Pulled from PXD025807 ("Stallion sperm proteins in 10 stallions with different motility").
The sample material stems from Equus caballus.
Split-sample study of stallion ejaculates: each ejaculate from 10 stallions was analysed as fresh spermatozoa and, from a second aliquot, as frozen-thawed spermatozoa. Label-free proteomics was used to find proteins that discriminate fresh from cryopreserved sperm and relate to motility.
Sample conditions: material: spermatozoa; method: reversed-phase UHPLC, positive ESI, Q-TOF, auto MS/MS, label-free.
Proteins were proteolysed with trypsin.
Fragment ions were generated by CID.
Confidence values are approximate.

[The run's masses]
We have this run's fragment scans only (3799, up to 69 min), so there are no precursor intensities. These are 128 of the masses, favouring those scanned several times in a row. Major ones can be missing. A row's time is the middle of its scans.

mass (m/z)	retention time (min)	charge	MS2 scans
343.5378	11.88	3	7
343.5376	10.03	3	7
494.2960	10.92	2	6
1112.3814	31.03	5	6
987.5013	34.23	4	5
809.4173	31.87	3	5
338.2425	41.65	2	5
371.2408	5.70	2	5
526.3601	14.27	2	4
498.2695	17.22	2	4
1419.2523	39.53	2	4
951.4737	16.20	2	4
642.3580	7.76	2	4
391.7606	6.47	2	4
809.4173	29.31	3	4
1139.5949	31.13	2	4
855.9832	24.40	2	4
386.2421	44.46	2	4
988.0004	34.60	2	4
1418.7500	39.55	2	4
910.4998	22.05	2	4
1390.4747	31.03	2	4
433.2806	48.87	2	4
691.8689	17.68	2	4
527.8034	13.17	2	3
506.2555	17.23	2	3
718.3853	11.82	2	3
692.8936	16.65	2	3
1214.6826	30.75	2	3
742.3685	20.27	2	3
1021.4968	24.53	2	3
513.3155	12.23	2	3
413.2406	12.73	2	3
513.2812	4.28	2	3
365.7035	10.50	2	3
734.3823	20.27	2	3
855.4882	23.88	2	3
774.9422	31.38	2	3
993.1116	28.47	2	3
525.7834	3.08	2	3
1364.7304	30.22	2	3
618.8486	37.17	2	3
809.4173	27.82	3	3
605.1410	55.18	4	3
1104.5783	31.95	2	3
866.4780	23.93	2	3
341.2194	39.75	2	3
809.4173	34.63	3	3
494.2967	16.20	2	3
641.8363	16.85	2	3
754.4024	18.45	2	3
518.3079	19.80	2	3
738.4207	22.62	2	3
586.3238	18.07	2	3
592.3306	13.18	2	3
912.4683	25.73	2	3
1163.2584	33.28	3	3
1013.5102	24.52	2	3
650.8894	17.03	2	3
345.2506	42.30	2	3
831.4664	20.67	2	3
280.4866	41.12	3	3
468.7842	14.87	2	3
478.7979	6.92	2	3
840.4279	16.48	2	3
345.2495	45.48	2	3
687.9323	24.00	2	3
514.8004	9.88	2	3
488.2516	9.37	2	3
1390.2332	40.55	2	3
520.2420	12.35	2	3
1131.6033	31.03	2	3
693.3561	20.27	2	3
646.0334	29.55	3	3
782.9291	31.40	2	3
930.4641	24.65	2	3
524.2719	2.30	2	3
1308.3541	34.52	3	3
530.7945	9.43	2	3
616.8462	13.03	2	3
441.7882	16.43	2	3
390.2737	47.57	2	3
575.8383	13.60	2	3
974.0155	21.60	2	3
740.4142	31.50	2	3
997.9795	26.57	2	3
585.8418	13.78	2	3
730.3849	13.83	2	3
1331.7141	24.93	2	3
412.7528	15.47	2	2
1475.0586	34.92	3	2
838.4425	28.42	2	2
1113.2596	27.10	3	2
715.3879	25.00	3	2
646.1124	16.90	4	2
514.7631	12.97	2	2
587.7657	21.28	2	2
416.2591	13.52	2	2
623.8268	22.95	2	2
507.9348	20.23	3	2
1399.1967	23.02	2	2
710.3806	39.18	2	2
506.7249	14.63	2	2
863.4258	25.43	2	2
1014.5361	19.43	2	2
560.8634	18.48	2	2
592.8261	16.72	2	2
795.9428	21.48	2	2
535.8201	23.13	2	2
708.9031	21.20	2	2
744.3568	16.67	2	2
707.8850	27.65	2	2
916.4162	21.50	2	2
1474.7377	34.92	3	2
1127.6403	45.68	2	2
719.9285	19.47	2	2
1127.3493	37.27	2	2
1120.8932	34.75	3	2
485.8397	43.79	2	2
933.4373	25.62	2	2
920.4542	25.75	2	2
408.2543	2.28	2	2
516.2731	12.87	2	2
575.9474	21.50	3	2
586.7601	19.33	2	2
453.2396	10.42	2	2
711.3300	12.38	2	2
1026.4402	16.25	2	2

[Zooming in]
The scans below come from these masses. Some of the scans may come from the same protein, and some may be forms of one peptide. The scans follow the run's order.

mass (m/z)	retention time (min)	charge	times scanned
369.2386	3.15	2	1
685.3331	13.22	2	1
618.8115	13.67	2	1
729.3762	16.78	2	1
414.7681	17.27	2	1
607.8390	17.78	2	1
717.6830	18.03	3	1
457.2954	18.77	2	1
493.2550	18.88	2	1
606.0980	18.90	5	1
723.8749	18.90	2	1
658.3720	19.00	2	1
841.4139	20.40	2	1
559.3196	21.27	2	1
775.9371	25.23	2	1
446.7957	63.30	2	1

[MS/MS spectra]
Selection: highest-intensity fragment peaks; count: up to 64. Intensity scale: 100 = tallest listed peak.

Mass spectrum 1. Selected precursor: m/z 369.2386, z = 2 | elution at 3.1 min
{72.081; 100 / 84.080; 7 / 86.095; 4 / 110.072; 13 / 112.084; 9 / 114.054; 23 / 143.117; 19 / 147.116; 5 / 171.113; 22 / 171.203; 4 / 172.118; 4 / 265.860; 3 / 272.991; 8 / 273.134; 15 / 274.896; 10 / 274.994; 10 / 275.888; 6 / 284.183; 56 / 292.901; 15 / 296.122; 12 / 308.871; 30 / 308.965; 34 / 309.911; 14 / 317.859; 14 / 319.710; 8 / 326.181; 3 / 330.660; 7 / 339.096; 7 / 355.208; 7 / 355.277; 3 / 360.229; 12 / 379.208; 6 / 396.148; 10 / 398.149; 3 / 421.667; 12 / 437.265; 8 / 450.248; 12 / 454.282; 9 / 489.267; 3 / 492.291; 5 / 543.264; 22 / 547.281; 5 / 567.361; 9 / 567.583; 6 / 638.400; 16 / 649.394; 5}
Explained peaks: 355.208 -> y3 +AHK | 454.282 -> y4 +V | 567.361 -> y5 +L | 284.183 -> y5++ | 638.400 -> y6 +A | 171.113 -> b2 +VA | 143.117 -> a2 | 360.229 -> p-H2O++ | 72.081 -> imm V | 84.080 -> imm K-NH3 | 86.095 -> imm L/I | 110.072 -> imm H | 172.118 -> b2 isotope
Putative IDs:
- VALVAHK | 0.90

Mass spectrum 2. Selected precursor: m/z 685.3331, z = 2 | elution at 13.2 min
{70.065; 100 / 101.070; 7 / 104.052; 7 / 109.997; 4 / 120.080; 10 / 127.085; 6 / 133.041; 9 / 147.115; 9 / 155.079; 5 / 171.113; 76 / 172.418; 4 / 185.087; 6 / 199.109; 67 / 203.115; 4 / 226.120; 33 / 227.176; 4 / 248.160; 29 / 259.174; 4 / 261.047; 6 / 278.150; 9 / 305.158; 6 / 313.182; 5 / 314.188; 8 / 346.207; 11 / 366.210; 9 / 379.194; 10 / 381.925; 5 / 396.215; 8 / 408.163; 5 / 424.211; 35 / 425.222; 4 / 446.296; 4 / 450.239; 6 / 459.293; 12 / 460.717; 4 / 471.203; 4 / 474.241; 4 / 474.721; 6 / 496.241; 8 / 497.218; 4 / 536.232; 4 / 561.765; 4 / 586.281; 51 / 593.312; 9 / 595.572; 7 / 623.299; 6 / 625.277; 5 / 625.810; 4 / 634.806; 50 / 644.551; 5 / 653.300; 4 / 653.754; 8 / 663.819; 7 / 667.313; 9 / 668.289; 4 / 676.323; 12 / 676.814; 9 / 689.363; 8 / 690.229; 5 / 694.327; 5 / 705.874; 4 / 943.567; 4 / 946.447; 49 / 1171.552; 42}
Explained peaks: 147.115 -> y1 +K | 248.160 -> y2 +T | 379.194 -> y3 +M | 450.239 -> y4 +A | 689.363 -> y7 +PAA | 946.447 -> y9 +PC(cam) | 1171.552 -> y11 +PQ | 586.281 -> y11++ | 634.806 -> y12++ +P | 199.109 -> b2 +TP | 424.211 -> b4 +PQ | 625.810 -> y12-H2O++ | 278.150 -> b3-H2O | 171.113 -> a2 | 676.323 -> p-H2O++ | 676.814 -> p-NH3++ | 226.120 -> internal PQ | 497.218 -> internal PC(cam)PAA | 70.065 -> imm P | 101.070 -> imm Q | 104.052 -> imm M | 133.041 -> imm C(cam)
Putative IDs:
- TPPQPC(cam)PAAAMTK | 0.99

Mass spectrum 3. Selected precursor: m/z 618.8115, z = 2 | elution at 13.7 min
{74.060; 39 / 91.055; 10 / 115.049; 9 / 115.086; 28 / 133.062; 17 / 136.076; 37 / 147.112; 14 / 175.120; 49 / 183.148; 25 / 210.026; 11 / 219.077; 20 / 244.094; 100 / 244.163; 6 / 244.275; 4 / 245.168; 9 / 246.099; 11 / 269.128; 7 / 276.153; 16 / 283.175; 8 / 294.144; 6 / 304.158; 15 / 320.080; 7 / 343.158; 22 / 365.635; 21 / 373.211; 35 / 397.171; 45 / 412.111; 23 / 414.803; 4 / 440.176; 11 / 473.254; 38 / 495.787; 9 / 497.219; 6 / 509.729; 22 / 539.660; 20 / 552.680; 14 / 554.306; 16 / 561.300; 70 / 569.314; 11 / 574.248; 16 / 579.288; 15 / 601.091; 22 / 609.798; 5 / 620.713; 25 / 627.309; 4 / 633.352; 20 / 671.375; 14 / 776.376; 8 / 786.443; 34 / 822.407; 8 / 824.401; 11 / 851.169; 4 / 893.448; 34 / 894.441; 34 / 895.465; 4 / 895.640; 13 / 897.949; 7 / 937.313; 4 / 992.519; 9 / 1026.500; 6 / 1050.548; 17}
Explained peaks: nothing assigned
Putative IDs: not identified

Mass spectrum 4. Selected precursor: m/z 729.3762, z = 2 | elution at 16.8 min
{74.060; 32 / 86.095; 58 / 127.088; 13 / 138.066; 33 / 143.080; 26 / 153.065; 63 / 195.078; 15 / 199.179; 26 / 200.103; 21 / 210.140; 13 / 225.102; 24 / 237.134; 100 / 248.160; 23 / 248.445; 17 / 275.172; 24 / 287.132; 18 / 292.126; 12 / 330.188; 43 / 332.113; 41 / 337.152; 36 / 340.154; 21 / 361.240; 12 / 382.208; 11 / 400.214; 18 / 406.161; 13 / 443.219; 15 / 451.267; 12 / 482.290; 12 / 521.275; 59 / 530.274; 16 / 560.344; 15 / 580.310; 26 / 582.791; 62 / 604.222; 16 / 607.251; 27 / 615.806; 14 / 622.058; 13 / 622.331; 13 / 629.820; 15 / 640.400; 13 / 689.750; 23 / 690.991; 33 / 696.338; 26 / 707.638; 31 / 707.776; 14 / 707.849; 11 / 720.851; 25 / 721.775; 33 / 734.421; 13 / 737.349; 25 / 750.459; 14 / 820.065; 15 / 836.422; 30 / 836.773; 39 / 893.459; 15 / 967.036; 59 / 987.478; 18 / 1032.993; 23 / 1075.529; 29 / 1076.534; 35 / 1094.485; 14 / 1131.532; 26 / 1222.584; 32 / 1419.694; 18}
Explained peaks: 248.160 -> y2 +TK | 361.240 -> y3 +L | 521.275 -> y4 +C(cam) | 622.331 -> y5 +T | 737.349 -> y6 +D | 987.478 -> y8 +HL | 629.820 -> y11++ +SLA | 200.103 -> b2 +AQ | 287.132 -> b3 +S | 400.214 -> b4 +L | 836.422 -> b8 | 382.208 -> b4-H2O | 720.851 -> p-NH3++ | 74.060 -> imm T | 86.095 -> imm L/I
Putative IDs:
- AQSLAHLDTC(cam)LTK | 0.99

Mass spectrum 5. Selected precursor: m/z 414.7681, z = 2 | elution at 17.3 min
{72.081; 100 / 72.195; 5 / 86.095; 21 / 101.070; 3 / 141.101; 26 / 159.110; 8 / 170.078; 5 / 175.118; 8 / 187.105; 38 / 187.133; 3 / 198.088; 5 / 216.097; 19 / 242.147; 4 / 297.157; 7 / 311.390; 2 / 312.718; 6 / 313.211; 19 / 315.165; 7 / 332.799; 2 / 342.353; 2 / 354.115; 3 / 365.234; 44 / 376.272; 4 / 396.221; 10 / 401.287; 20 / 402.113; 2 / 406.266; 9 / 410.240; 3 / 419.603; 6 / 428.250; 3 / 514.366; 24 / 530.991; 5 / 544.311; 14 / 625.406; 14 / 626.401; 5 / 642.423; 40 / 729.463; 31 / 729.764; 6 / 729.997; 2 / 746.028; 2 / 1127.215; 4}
Explained peaks: 175.118 -> y1 +R | 401.287 -> y3 +LL | 514.366 -> y4 +L | 642.423 -> y5 +Q | 729.463 -> y6 +S | 365.234 -> y6++ | 187.105 -> b2 +VS | 315.165 -> b3 +Q | 428.250 -> b4 +L | 625.406 -> y5-NH3 | 313.211 -> y5-NH3++ | 297.157 -> b3-H2O | 410.240 -> b4-H2O | 159.110 -> a2 | 198.088 -> internal SQ-H2O | 216.097 -> internal SQ | 242.147 -> internal QL | 72.081 -> imm V | 86.095 -> imm L/I | 101.070 -> imm Q
Putative IDs:
- VSQLLLR | 0.98

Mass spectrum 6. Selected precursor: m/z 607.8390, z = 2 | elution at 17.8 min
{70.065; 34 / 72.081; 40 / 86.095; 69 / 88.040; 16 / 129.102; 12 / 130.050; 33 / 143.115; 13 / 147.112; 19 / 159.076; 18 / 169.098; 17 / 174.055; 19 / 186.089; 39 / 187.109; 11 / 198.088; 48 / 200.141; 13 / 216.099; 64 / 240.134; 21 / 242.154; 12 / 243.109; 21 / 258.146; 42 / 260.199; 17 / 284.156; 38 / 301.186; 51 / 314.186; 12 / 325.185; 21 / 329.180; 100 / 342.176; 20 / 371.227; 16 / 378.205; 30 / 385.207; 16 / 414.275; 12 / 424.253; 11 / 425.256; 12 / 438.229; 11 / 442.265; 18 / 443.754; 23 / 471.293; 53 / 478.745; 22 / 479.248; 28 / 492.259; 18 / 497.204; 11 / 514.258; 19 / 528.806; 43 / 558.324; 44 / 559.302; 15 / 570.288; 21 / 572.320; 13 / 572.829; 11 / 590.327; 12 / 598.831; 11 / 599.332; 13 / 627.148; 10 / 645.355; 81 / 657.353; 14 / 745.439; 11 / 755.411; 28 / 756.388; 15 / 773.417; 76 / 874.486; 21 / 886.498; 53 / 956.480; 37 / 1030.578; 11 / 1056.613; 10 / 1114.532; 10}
Explained peaks: 147.112 -> y1 +K | 260.199 -> y2 +L | 471.293 -> y4 +PN | 558.324 -> y5 +S | 645.355 -> y6 +S | 773.417 -> y7 +Q | 886.498 -> y8 +L | 443.754 -> y8++ | 1056.613 -> y10 +GL | 528.806 -> y10++ | 572.320 -> y11++ +S | 159.076 -> b2 +AS | 216.099 -> b3 +G | 329.180 -> b4 +L | 442.265 -> b5 +L | 657.353 -> b7 +QS | 129.102 -> y1-H2O | 755.411 -> y7-H2O | 756.388 -> y7-NH3 | 378.205 -> y7-H2O++ | 198.088 -> b3-H2O | 424.253 -> b5-H2O | 301.186 -> a4 | 598.831 -> p-H2O++ | 599.332 -> p-NH3++ | 240.134 -> internal SGL-H2O | 258.146 -> internal SGL | 325.185 -> internal PNL | 371.227 -> internal SGLL | 70.065 -> imm P | 86.095 -> imm L/I
Putative IDs:
- ASGLLQSSPNLK | 0.99

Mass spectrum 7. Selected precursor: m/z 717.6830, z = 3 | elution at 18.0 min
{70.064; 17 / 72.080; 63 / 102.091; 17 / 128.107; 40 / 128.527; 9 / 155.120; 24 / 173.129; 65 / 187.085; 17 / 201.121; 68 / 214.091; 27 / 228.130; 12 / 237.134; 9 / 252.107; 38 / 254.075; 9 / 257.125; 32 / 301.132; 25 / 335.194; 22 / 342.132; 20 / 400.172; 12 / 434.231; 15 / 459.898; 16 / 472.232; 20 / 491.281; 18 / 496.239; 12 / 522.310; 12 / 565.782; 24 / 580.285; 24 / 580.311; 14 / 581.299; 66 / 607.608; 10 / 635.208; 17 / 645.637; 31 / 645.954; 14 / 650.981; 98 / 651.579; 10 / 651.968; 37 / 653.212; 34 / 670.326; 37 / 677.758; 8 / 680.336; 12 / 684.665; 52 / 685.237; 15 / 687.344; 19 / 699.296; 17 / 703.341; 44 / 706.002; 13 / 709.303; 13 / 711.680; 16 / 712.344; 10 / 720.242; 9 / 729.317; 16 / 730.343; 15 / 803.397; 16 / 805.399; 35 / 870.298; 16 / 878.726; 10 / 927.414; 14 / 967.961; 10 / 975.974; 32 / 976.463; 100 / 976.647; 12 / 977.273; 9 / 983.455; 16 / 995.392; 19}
Explained peaks: 434.231 -> y4 | 581.299 -> y5 +F | 680.336 -> y11++ | 805.399 -> y13++ +LH | 927.414 -> y15++ +DE | 975.974 -> y16++ +P | 201.121 -> b2 +VT | 173.129 -> a2 | 711.680 -> p-H2O+++ | 70.064 -> imm P | 72.080 -> imm V
Putative IDs:
- VTPDELHHYVQNHFTSAR | 0.90

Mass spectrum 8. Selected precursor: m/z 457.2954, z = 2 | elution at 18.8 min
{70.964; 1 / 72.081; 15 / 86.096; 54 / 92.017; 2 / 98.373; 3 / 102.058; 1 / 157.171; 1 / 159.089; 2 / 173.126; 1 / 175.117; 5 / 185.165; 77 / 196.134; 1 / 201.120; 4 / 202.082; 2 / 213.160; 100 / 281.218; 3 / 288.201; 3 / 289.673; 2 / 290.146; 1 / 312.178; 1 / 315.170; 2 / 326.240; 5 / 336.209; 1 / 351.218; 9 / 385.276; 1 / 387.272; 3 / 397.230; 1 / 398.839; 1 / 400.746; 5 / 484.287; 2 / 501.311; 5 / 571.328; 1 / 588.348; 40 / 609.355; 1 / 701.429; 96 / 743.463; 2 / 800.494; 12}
Explained peaks: 175.117 -> y1 +R | 288.201 -> y2 +I | 387.272 -> y3 +V | 501.311 -> y4 +N | 588.348 -> y5 +S | 701.429 -> y6 +I | 351.218 -> y6++ | 800.494 -> y7 +V | 400.746 -> y7++ | 213.160 -> b2 +LV | 326.240 -> b3 +I | 484.287 -> y4-NH3 | 571.328 -> y5-NH3 | 609.355 -> b6-NH3 | 185.165 -> a2 | 202.082 -> internal SN | 72.081 -> imm V | 86.096 -> imm L/I
Putative IDs:
- LVISNVIR | 0.99

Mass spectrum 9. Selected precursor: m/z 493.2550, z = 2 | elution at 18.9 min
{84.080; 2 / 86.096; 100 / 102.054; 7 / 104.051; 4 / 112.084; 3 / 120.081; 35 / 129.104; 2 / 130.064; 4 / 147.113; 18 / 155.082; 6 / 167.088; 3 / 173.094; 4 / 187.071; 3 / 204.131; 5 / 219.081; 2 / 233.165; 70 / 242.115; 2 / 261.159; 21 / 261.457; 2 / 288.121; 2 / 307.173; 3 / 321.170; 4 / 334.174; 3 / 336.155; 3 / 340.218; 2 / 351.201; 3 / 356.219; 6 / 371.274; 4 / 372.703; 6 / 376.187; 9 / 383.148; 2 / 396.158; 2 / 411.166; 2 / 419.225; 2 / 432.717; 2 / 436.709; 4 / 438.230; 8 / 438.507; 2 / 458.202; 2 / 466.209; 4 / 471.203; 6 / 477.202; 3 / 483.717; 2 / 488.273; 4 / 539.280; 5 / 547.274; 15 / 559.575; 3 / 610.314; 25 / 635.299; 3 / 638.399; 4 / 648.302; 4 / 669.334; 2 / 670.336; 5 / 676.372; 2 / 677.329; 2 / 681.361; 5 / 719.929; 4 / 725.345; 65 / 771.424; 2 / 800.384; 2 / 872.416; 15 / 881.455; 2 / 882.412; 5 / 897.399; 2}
Explained peaks: 147.113 -> y1 +K | 204.131 -> y2 +G | 351.201 -> y3 +F | 438.230 -> y4 +S | 539.280 -> y5 +T | 610.314 -> y6 +A | 725.345 -> y7 +D | 872.416 -> y8 +F | 436.709 -> y8++ | 261.159 -> b2 +LF | 376.187 -> b3 +D | 635.299 -> b6 +ATS | 334.174 -> y3-NH3 | 233.165 -> a2 | 187.071 -> internal DA | 336.155 -> internal TSF | 84.080 -> imm K-NH3 | 86.096 -> imm L/I | 120.081 -> imm F
Putative IDs:
- LFDATSFGK | 0.99

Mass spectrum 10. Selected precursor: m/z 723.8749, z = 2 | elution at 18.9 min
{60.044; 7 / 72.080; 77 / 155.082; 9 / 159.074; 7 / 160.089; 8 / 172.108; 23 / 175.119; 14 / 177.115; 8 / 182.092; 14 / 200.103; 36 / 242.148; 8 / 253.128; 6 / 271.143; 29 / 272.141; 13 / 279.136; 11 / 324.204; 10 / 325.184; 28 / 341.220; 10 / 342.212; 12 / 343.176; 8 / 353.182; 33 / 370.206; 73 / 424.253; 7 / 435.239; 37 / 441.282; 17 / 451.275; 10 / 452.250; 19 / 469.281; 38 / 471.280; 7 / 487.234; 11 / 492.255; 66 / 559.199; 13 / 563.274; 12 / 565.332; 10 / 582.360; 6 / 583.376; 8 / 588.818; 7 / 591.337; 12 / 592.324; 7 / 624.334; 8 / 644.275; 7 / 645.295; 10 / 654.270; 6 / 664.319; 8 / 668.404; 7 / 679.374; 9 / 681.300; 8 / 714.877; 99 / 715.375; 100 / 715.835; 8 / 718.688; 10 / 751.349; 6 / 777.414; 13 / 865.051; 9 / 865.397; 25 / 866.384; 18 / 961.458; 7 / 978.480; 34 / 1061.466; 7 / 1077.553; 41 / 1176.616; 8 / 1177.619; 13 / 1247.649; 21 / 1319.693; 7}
Explained peaks: 175.119 -> y1 +R | 435.239 -> y3 +PY | 492.255 -> y4 +G | 751.349 -> y6 +C(cam)V | 865.397 -> y7 +N | 978.480 -> y8 +L | 1077.553 -> y9 +V | 1176.616 -> y10 +V | 588.818 -> y10++ | 1247.649 -> y11 +A | 624.334 -> y11++ | 200.103 -> b2 +QA | 271.143 -> b3 +A | 370.206 -> b4 +V | 469.281 -> b5 +V | 582.360 -> b6 +L | 961.458 -> y8-NH3 | 182.092 -> b2-H2O | 253.128 -> b3-H2O | 353.182 -> b4-NH3 | 451.275 -> b5-H2O | 452.250 -> b5-NH3 | 565.332 -> b6-NH3 | 679.374 -> b7-NH3 | 172.108 -> a2 | 342.212 -> a4 | 441.282 -> a5 | 714.877 -> p-H2O++ | 715.375 -> p-NH3++ | 155.082 -> internal GP | 242.148 -> internal AAV | 341.220 -> internal AAVV | 487.234 -> internal VLNC(cam) | 72.080 -> imm V
Putative IDs:
- QAAVVLNC(cam)VGPYR | 0.90

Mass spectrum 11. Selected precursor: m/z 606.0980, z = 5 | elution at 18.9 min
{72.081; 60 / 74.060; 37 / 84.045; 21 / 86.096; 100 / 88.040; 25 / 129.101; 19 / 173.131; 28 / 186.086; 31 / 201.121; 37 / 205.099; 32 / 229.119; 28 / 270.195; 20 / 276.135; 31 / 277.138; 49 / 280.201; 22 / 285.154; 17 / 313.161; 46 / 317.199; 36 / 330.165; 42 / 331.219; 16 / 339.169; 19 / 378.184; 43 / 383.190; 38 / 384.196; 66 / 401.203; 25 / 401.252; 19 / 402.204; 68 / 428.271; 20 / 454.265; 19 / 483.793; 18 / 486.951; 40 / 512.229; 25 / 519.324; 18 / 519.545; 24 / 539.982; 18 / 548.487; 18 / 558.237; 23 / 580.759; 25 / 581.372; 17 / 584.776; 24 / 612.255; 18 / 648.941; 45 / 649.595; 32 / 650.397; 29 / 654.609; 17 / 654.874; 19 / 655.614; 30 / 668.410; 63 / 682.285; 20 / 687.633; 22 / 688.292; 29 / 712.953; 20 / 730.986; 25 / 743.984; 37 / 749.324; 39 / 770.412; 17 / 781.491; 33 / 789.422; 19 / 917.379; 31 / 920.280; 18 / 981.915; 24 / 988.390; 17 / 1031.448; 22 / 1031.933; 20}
Explained peaks: 331.219 -> y2 +RR | 519.545 -> y12+++ | 917.379 -> y14++ +NY | 654.609 -> y15+++ +Q | 687.633 -> y16+++ +V | 749.324 -> y18+++ +GQ | 270.195 -> b2 +IR | 581.372 -> b5 +PIT | 668.410 -> b6 +S | 781.491 -> b7 +I | 483.793 -> b9++ +GQ | 650.397 -> b6-H2O | 285.154 -> internal GQV | 72.081 -> imm V | 74.060 -> imm T | 84.045 -> imm E-H2O | 86.096 -> imm L/I | 88.040 -> imm D
Putative IDs:
- IRPITSIGQVQNYMEHHC(cam)NNSTDRR | 0.90

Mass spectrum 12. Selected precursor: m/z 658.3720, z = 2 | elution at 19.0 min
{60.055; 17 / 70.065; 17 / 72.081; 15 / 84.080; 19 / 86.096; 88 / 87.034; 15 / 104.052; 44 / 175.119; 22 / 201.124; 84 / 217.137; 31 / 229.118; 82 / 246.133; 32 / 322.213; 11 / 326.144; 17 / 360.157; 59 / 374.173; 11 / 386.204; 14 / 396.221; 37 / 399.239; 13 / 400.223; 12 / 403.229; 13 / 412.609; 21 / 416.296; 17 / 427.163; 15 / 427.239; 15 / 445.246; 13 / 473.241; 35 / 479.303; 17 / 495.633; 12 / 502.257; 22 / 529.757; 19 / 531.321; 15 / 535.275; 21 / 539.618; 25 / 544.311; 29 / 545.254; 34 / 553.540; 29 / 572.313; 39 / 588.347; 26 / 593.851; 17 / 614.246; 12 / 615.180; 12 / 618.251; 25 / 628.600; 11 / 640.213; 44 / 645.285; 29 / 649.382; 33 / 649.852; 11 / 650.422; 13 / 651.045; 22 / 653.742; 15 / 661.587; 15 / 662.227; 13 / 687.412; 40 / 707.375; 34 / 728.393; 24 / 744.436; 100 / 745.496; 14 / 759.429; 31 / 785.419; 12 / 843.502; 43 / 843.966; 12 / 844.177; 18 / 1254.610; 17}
Explained peaks: 175.119 -> y1 +R | 416.296 -> y3 +KI | 531.321 -> y4 +D | 588.347 -> y5 +G | 687.412 -> y6 +V | 744.436 -> y7 +G | 843.502 -> y8 +V | 544.311 -> y10++ +MI | 593.851 -> y11++ +V | 229.118 -> b2 +EV | 360.157 -> b3 +M | 473.241 -> b4 +I | 572.313 -> b5 +V | 728.393 -> b7 +GV | 785.419 -> b8 +G | 201.124 -> a2 | 445.246 -> a4 | 649.852 -> p-NH3++ | 72.081 -> imm V | 84.080 -> imm K-NH3 | 86.096 -> imm L/I | 104.052 -> imm M
Putative IDs:
- EVMIVGVGDKIR | 0.99

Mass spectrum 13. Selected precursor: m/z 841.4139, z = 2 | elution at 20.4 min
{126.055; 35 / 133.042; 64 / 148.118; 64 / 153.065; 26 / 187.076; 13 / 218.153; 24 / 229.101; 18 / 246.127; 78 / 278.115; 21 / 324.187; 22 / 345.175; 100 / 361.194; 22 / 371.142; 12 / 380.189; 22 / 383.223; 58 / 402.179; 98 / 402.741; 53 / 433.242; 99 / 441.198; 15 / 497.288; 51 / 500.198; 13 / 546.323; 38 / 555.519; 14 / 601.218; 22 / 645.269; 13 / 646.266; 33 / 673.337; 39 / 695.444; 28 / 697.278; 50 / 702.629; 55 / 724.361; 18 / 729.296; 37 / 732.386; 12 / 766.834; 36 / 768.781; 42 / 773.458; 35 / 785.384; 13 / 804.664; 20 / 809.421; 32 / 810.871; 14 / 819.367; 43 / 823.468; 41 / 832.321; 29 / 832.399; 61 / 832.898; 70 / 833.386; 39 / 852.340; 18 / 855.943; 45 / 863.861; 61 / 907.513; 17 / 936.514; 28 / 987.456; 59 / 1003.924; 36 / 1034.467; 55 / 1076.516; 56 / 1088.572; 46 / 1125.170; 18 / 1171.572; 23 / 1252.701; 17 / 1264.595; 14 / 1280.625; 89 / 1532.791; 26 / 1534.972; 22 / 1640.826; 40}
Explained peaks: 218.153 -> y2 +AK | 433.242 -> y4 +SQ | 546.323 -> y5 +L | 773.458 -> y7 +NI | 936.514 -> y8 +Y | 1280.625 -> y11 +NET | 402.179 -> b3 +C(cam)LQ | 645.269 -> b5 +NE | 729.296 -> b6-NH3 | 133.042 -> a1 | 246.127 -> a2 | 832.399 -> p-H2O++ | 832.898 -> p-NH3++
Putative IDs:
- C(cam)LQNETYNILSQAK | 0.99

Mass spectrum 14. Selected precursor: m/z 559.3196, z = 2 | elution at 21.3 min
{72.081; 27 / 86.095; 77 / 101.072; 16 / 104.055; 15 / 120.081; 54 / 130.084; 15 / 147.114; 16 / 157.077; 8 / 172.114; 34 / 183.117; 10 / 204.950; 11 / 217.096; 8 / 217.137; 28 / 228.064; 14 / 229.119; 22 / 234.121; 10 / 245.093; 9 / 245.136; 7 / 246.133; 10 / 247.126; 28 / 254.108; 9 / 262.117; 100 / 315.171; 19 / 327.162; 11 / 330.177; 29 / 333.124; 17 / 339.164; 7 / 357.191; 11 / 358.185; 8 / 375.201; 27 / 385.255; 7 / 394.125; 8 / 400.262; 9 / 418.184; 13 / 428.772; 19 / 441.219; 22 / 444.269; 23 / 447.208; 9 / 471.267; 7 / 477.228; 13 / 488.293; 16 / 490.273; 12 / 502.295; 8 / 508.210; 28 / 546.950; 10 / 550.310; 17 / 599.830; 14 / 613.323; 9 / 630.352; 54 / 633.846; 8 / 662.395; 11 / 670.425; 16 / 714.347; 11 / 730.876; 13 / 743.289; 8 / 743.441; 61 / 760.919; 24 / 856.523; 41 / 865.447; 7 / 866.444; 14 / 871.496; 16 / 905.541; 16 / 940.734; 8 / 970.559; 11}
Explained peaks: 147.114 -> y1 +K | 502.295 -> y4 +NQL | 630.352 -> y5 +Q | 743.441 -> y6 +L | 856.523 -> y7 +L | 428.772 -> y7++ | 970.559 -> y8 +N | 262.117 -> b2 +FN | 375.201 -> b3 +L | 488.293 -> b4 +L | 130.084 -> y1-NH3 | 613.323 -> y5-NH3 | 245.093 -> b2-NH3 | 357.191 -> b3-H2O | 471.267 -> b4-NH3 | 234.121 -> a2 | 550.310 -> p-H2O++ | 86.095 -> imm L/I | 101.072 -> imm Q | 120.081 -> imm F
Putative IDs:
- FNLLQNQLK | 0.99

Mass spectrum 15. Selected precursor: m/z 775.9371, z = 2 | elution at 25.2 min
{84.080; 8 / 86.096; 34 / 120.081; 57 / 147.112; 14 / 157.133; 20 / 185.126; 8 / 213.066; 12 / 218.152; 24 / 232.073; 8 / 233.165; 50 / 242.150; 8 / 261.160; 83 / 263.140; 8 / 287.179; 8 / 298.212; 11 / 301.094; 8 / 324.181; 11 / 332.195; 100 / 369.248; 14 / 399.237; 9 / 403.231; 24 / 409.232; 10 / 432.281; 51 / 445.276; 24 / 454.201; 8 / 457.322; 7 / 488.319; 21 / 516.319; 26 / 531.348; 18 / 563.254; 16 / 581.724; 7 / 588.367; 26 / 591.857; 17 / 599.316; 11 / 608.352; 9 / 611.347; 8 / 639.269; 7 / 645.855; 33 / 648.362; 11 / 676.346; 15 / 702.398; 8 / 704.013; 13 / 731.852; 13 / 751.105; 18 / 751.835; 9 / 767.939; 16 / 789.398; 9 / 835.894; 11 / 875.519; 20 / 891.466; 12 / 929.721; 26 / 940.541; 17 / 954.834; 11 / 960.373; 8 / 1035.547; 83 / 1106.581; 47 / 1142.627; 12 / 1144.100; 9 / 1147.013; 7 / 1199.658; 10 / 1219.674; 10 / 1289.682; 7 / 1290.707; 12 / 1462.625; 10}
Explained peaks: 147.112 -> y1 +K | 218.152 -> y2 +A | 432.281 -> y4 +TI | 531.348 -> y5 +V | 588.367 -> y6 +G | 875.519 -> y9 +SSL | 1035.547 -> y10 +C(cam) | 1106.581 -> y11 +A | 1219.674 -> y12 +L | 1290.707 -> y13 +A | 645.855 -> y13++ | 702.398 -> y14++ +L | 261.160 -> b2 +FL | 332.195 -> b3 +A | 445.276 -> b4 +L | 516.319 -> b5 +A | 676.346 -> b6 +C(cam) | 233.165 -> a2 | 488.319 -> a5 | 157.133 -> internal LA-CO | 185.126 -> internal LA | 232.073 -> internal AC(cam) | 298.212 -> internal LAL | 369.248 -> internal LALA | 84.080 -> imm K-NH3 | 86.096 -> imm L/I | 120.081 -> imm F
Putative IDs:
- FLALAC(cam)SSLGVTIAK | 0.99

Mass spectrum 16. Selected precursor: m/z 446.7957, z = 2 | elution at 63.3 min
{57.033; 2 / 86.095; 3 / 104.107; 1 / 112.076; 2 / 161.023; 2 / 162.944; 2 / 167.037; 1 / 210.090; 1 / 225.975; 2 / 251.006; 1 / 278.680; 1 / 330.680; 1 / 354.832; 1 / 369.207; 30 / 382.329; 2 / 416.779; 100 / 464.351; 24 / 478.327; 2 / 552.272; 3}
Explained peaks: nothing assigned
Putative IDs: none found

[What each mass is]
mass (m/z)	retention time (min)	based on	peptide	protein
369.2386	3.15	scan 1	VALVAHK	EF-hand domain-containing protein (A0A3Q2I6I4)
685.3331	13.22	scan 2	TPPQPC(cam)PAAAMTK	IQ domain-containing protein N (A0A9L0S995)
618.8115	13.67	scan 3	unknown	-
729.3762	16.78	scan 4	AQSLAHLDTC(cam)LTK	IQ domain-containing protein N (A0A9L0S995)
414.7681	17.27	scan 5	VSQLLLR	H1.7 linker histone, pseudo (A0A9L0T5M4)
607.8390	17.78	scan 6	ASGLLQSSPNLK	AKAP3
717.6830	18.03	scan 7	VTPDELHHYVQNHFTSAR	Cytochrome b-c1 complex subunit 2, mitochondrial (K9K4B9)
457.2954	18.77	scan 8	LVISNVIR	LDHAL6B
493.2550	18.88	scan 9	LFDATSFGK	SLC25A31
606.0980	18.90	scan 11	IRPITSIGQVQNYMEHHC(cam)NNSTDRR	SPACA9
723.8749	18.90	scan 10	QAAVVLNC(cam)VGPYR	SCCPDH
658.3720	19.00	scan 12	EVMIVGVGDKIR	ATP5F1C
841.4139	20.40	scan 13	C(cam)LQNETYNILSQAK	ACRBP
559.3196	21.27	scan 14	FNLLQNQLK	F-actin-capping protein subunit alpha (A0A3Q2HB92)
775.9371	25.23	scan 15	FLALAC(cam)SSLGVTIAK	ROPN1
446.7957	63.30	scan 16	unknown	-

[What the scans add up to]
- Scans 2 and 4: 2 peptides of IQ domain-containing protein N (A0A9L0S995). These scans cover residues 343-355 and 827-839 of its 3469 residues.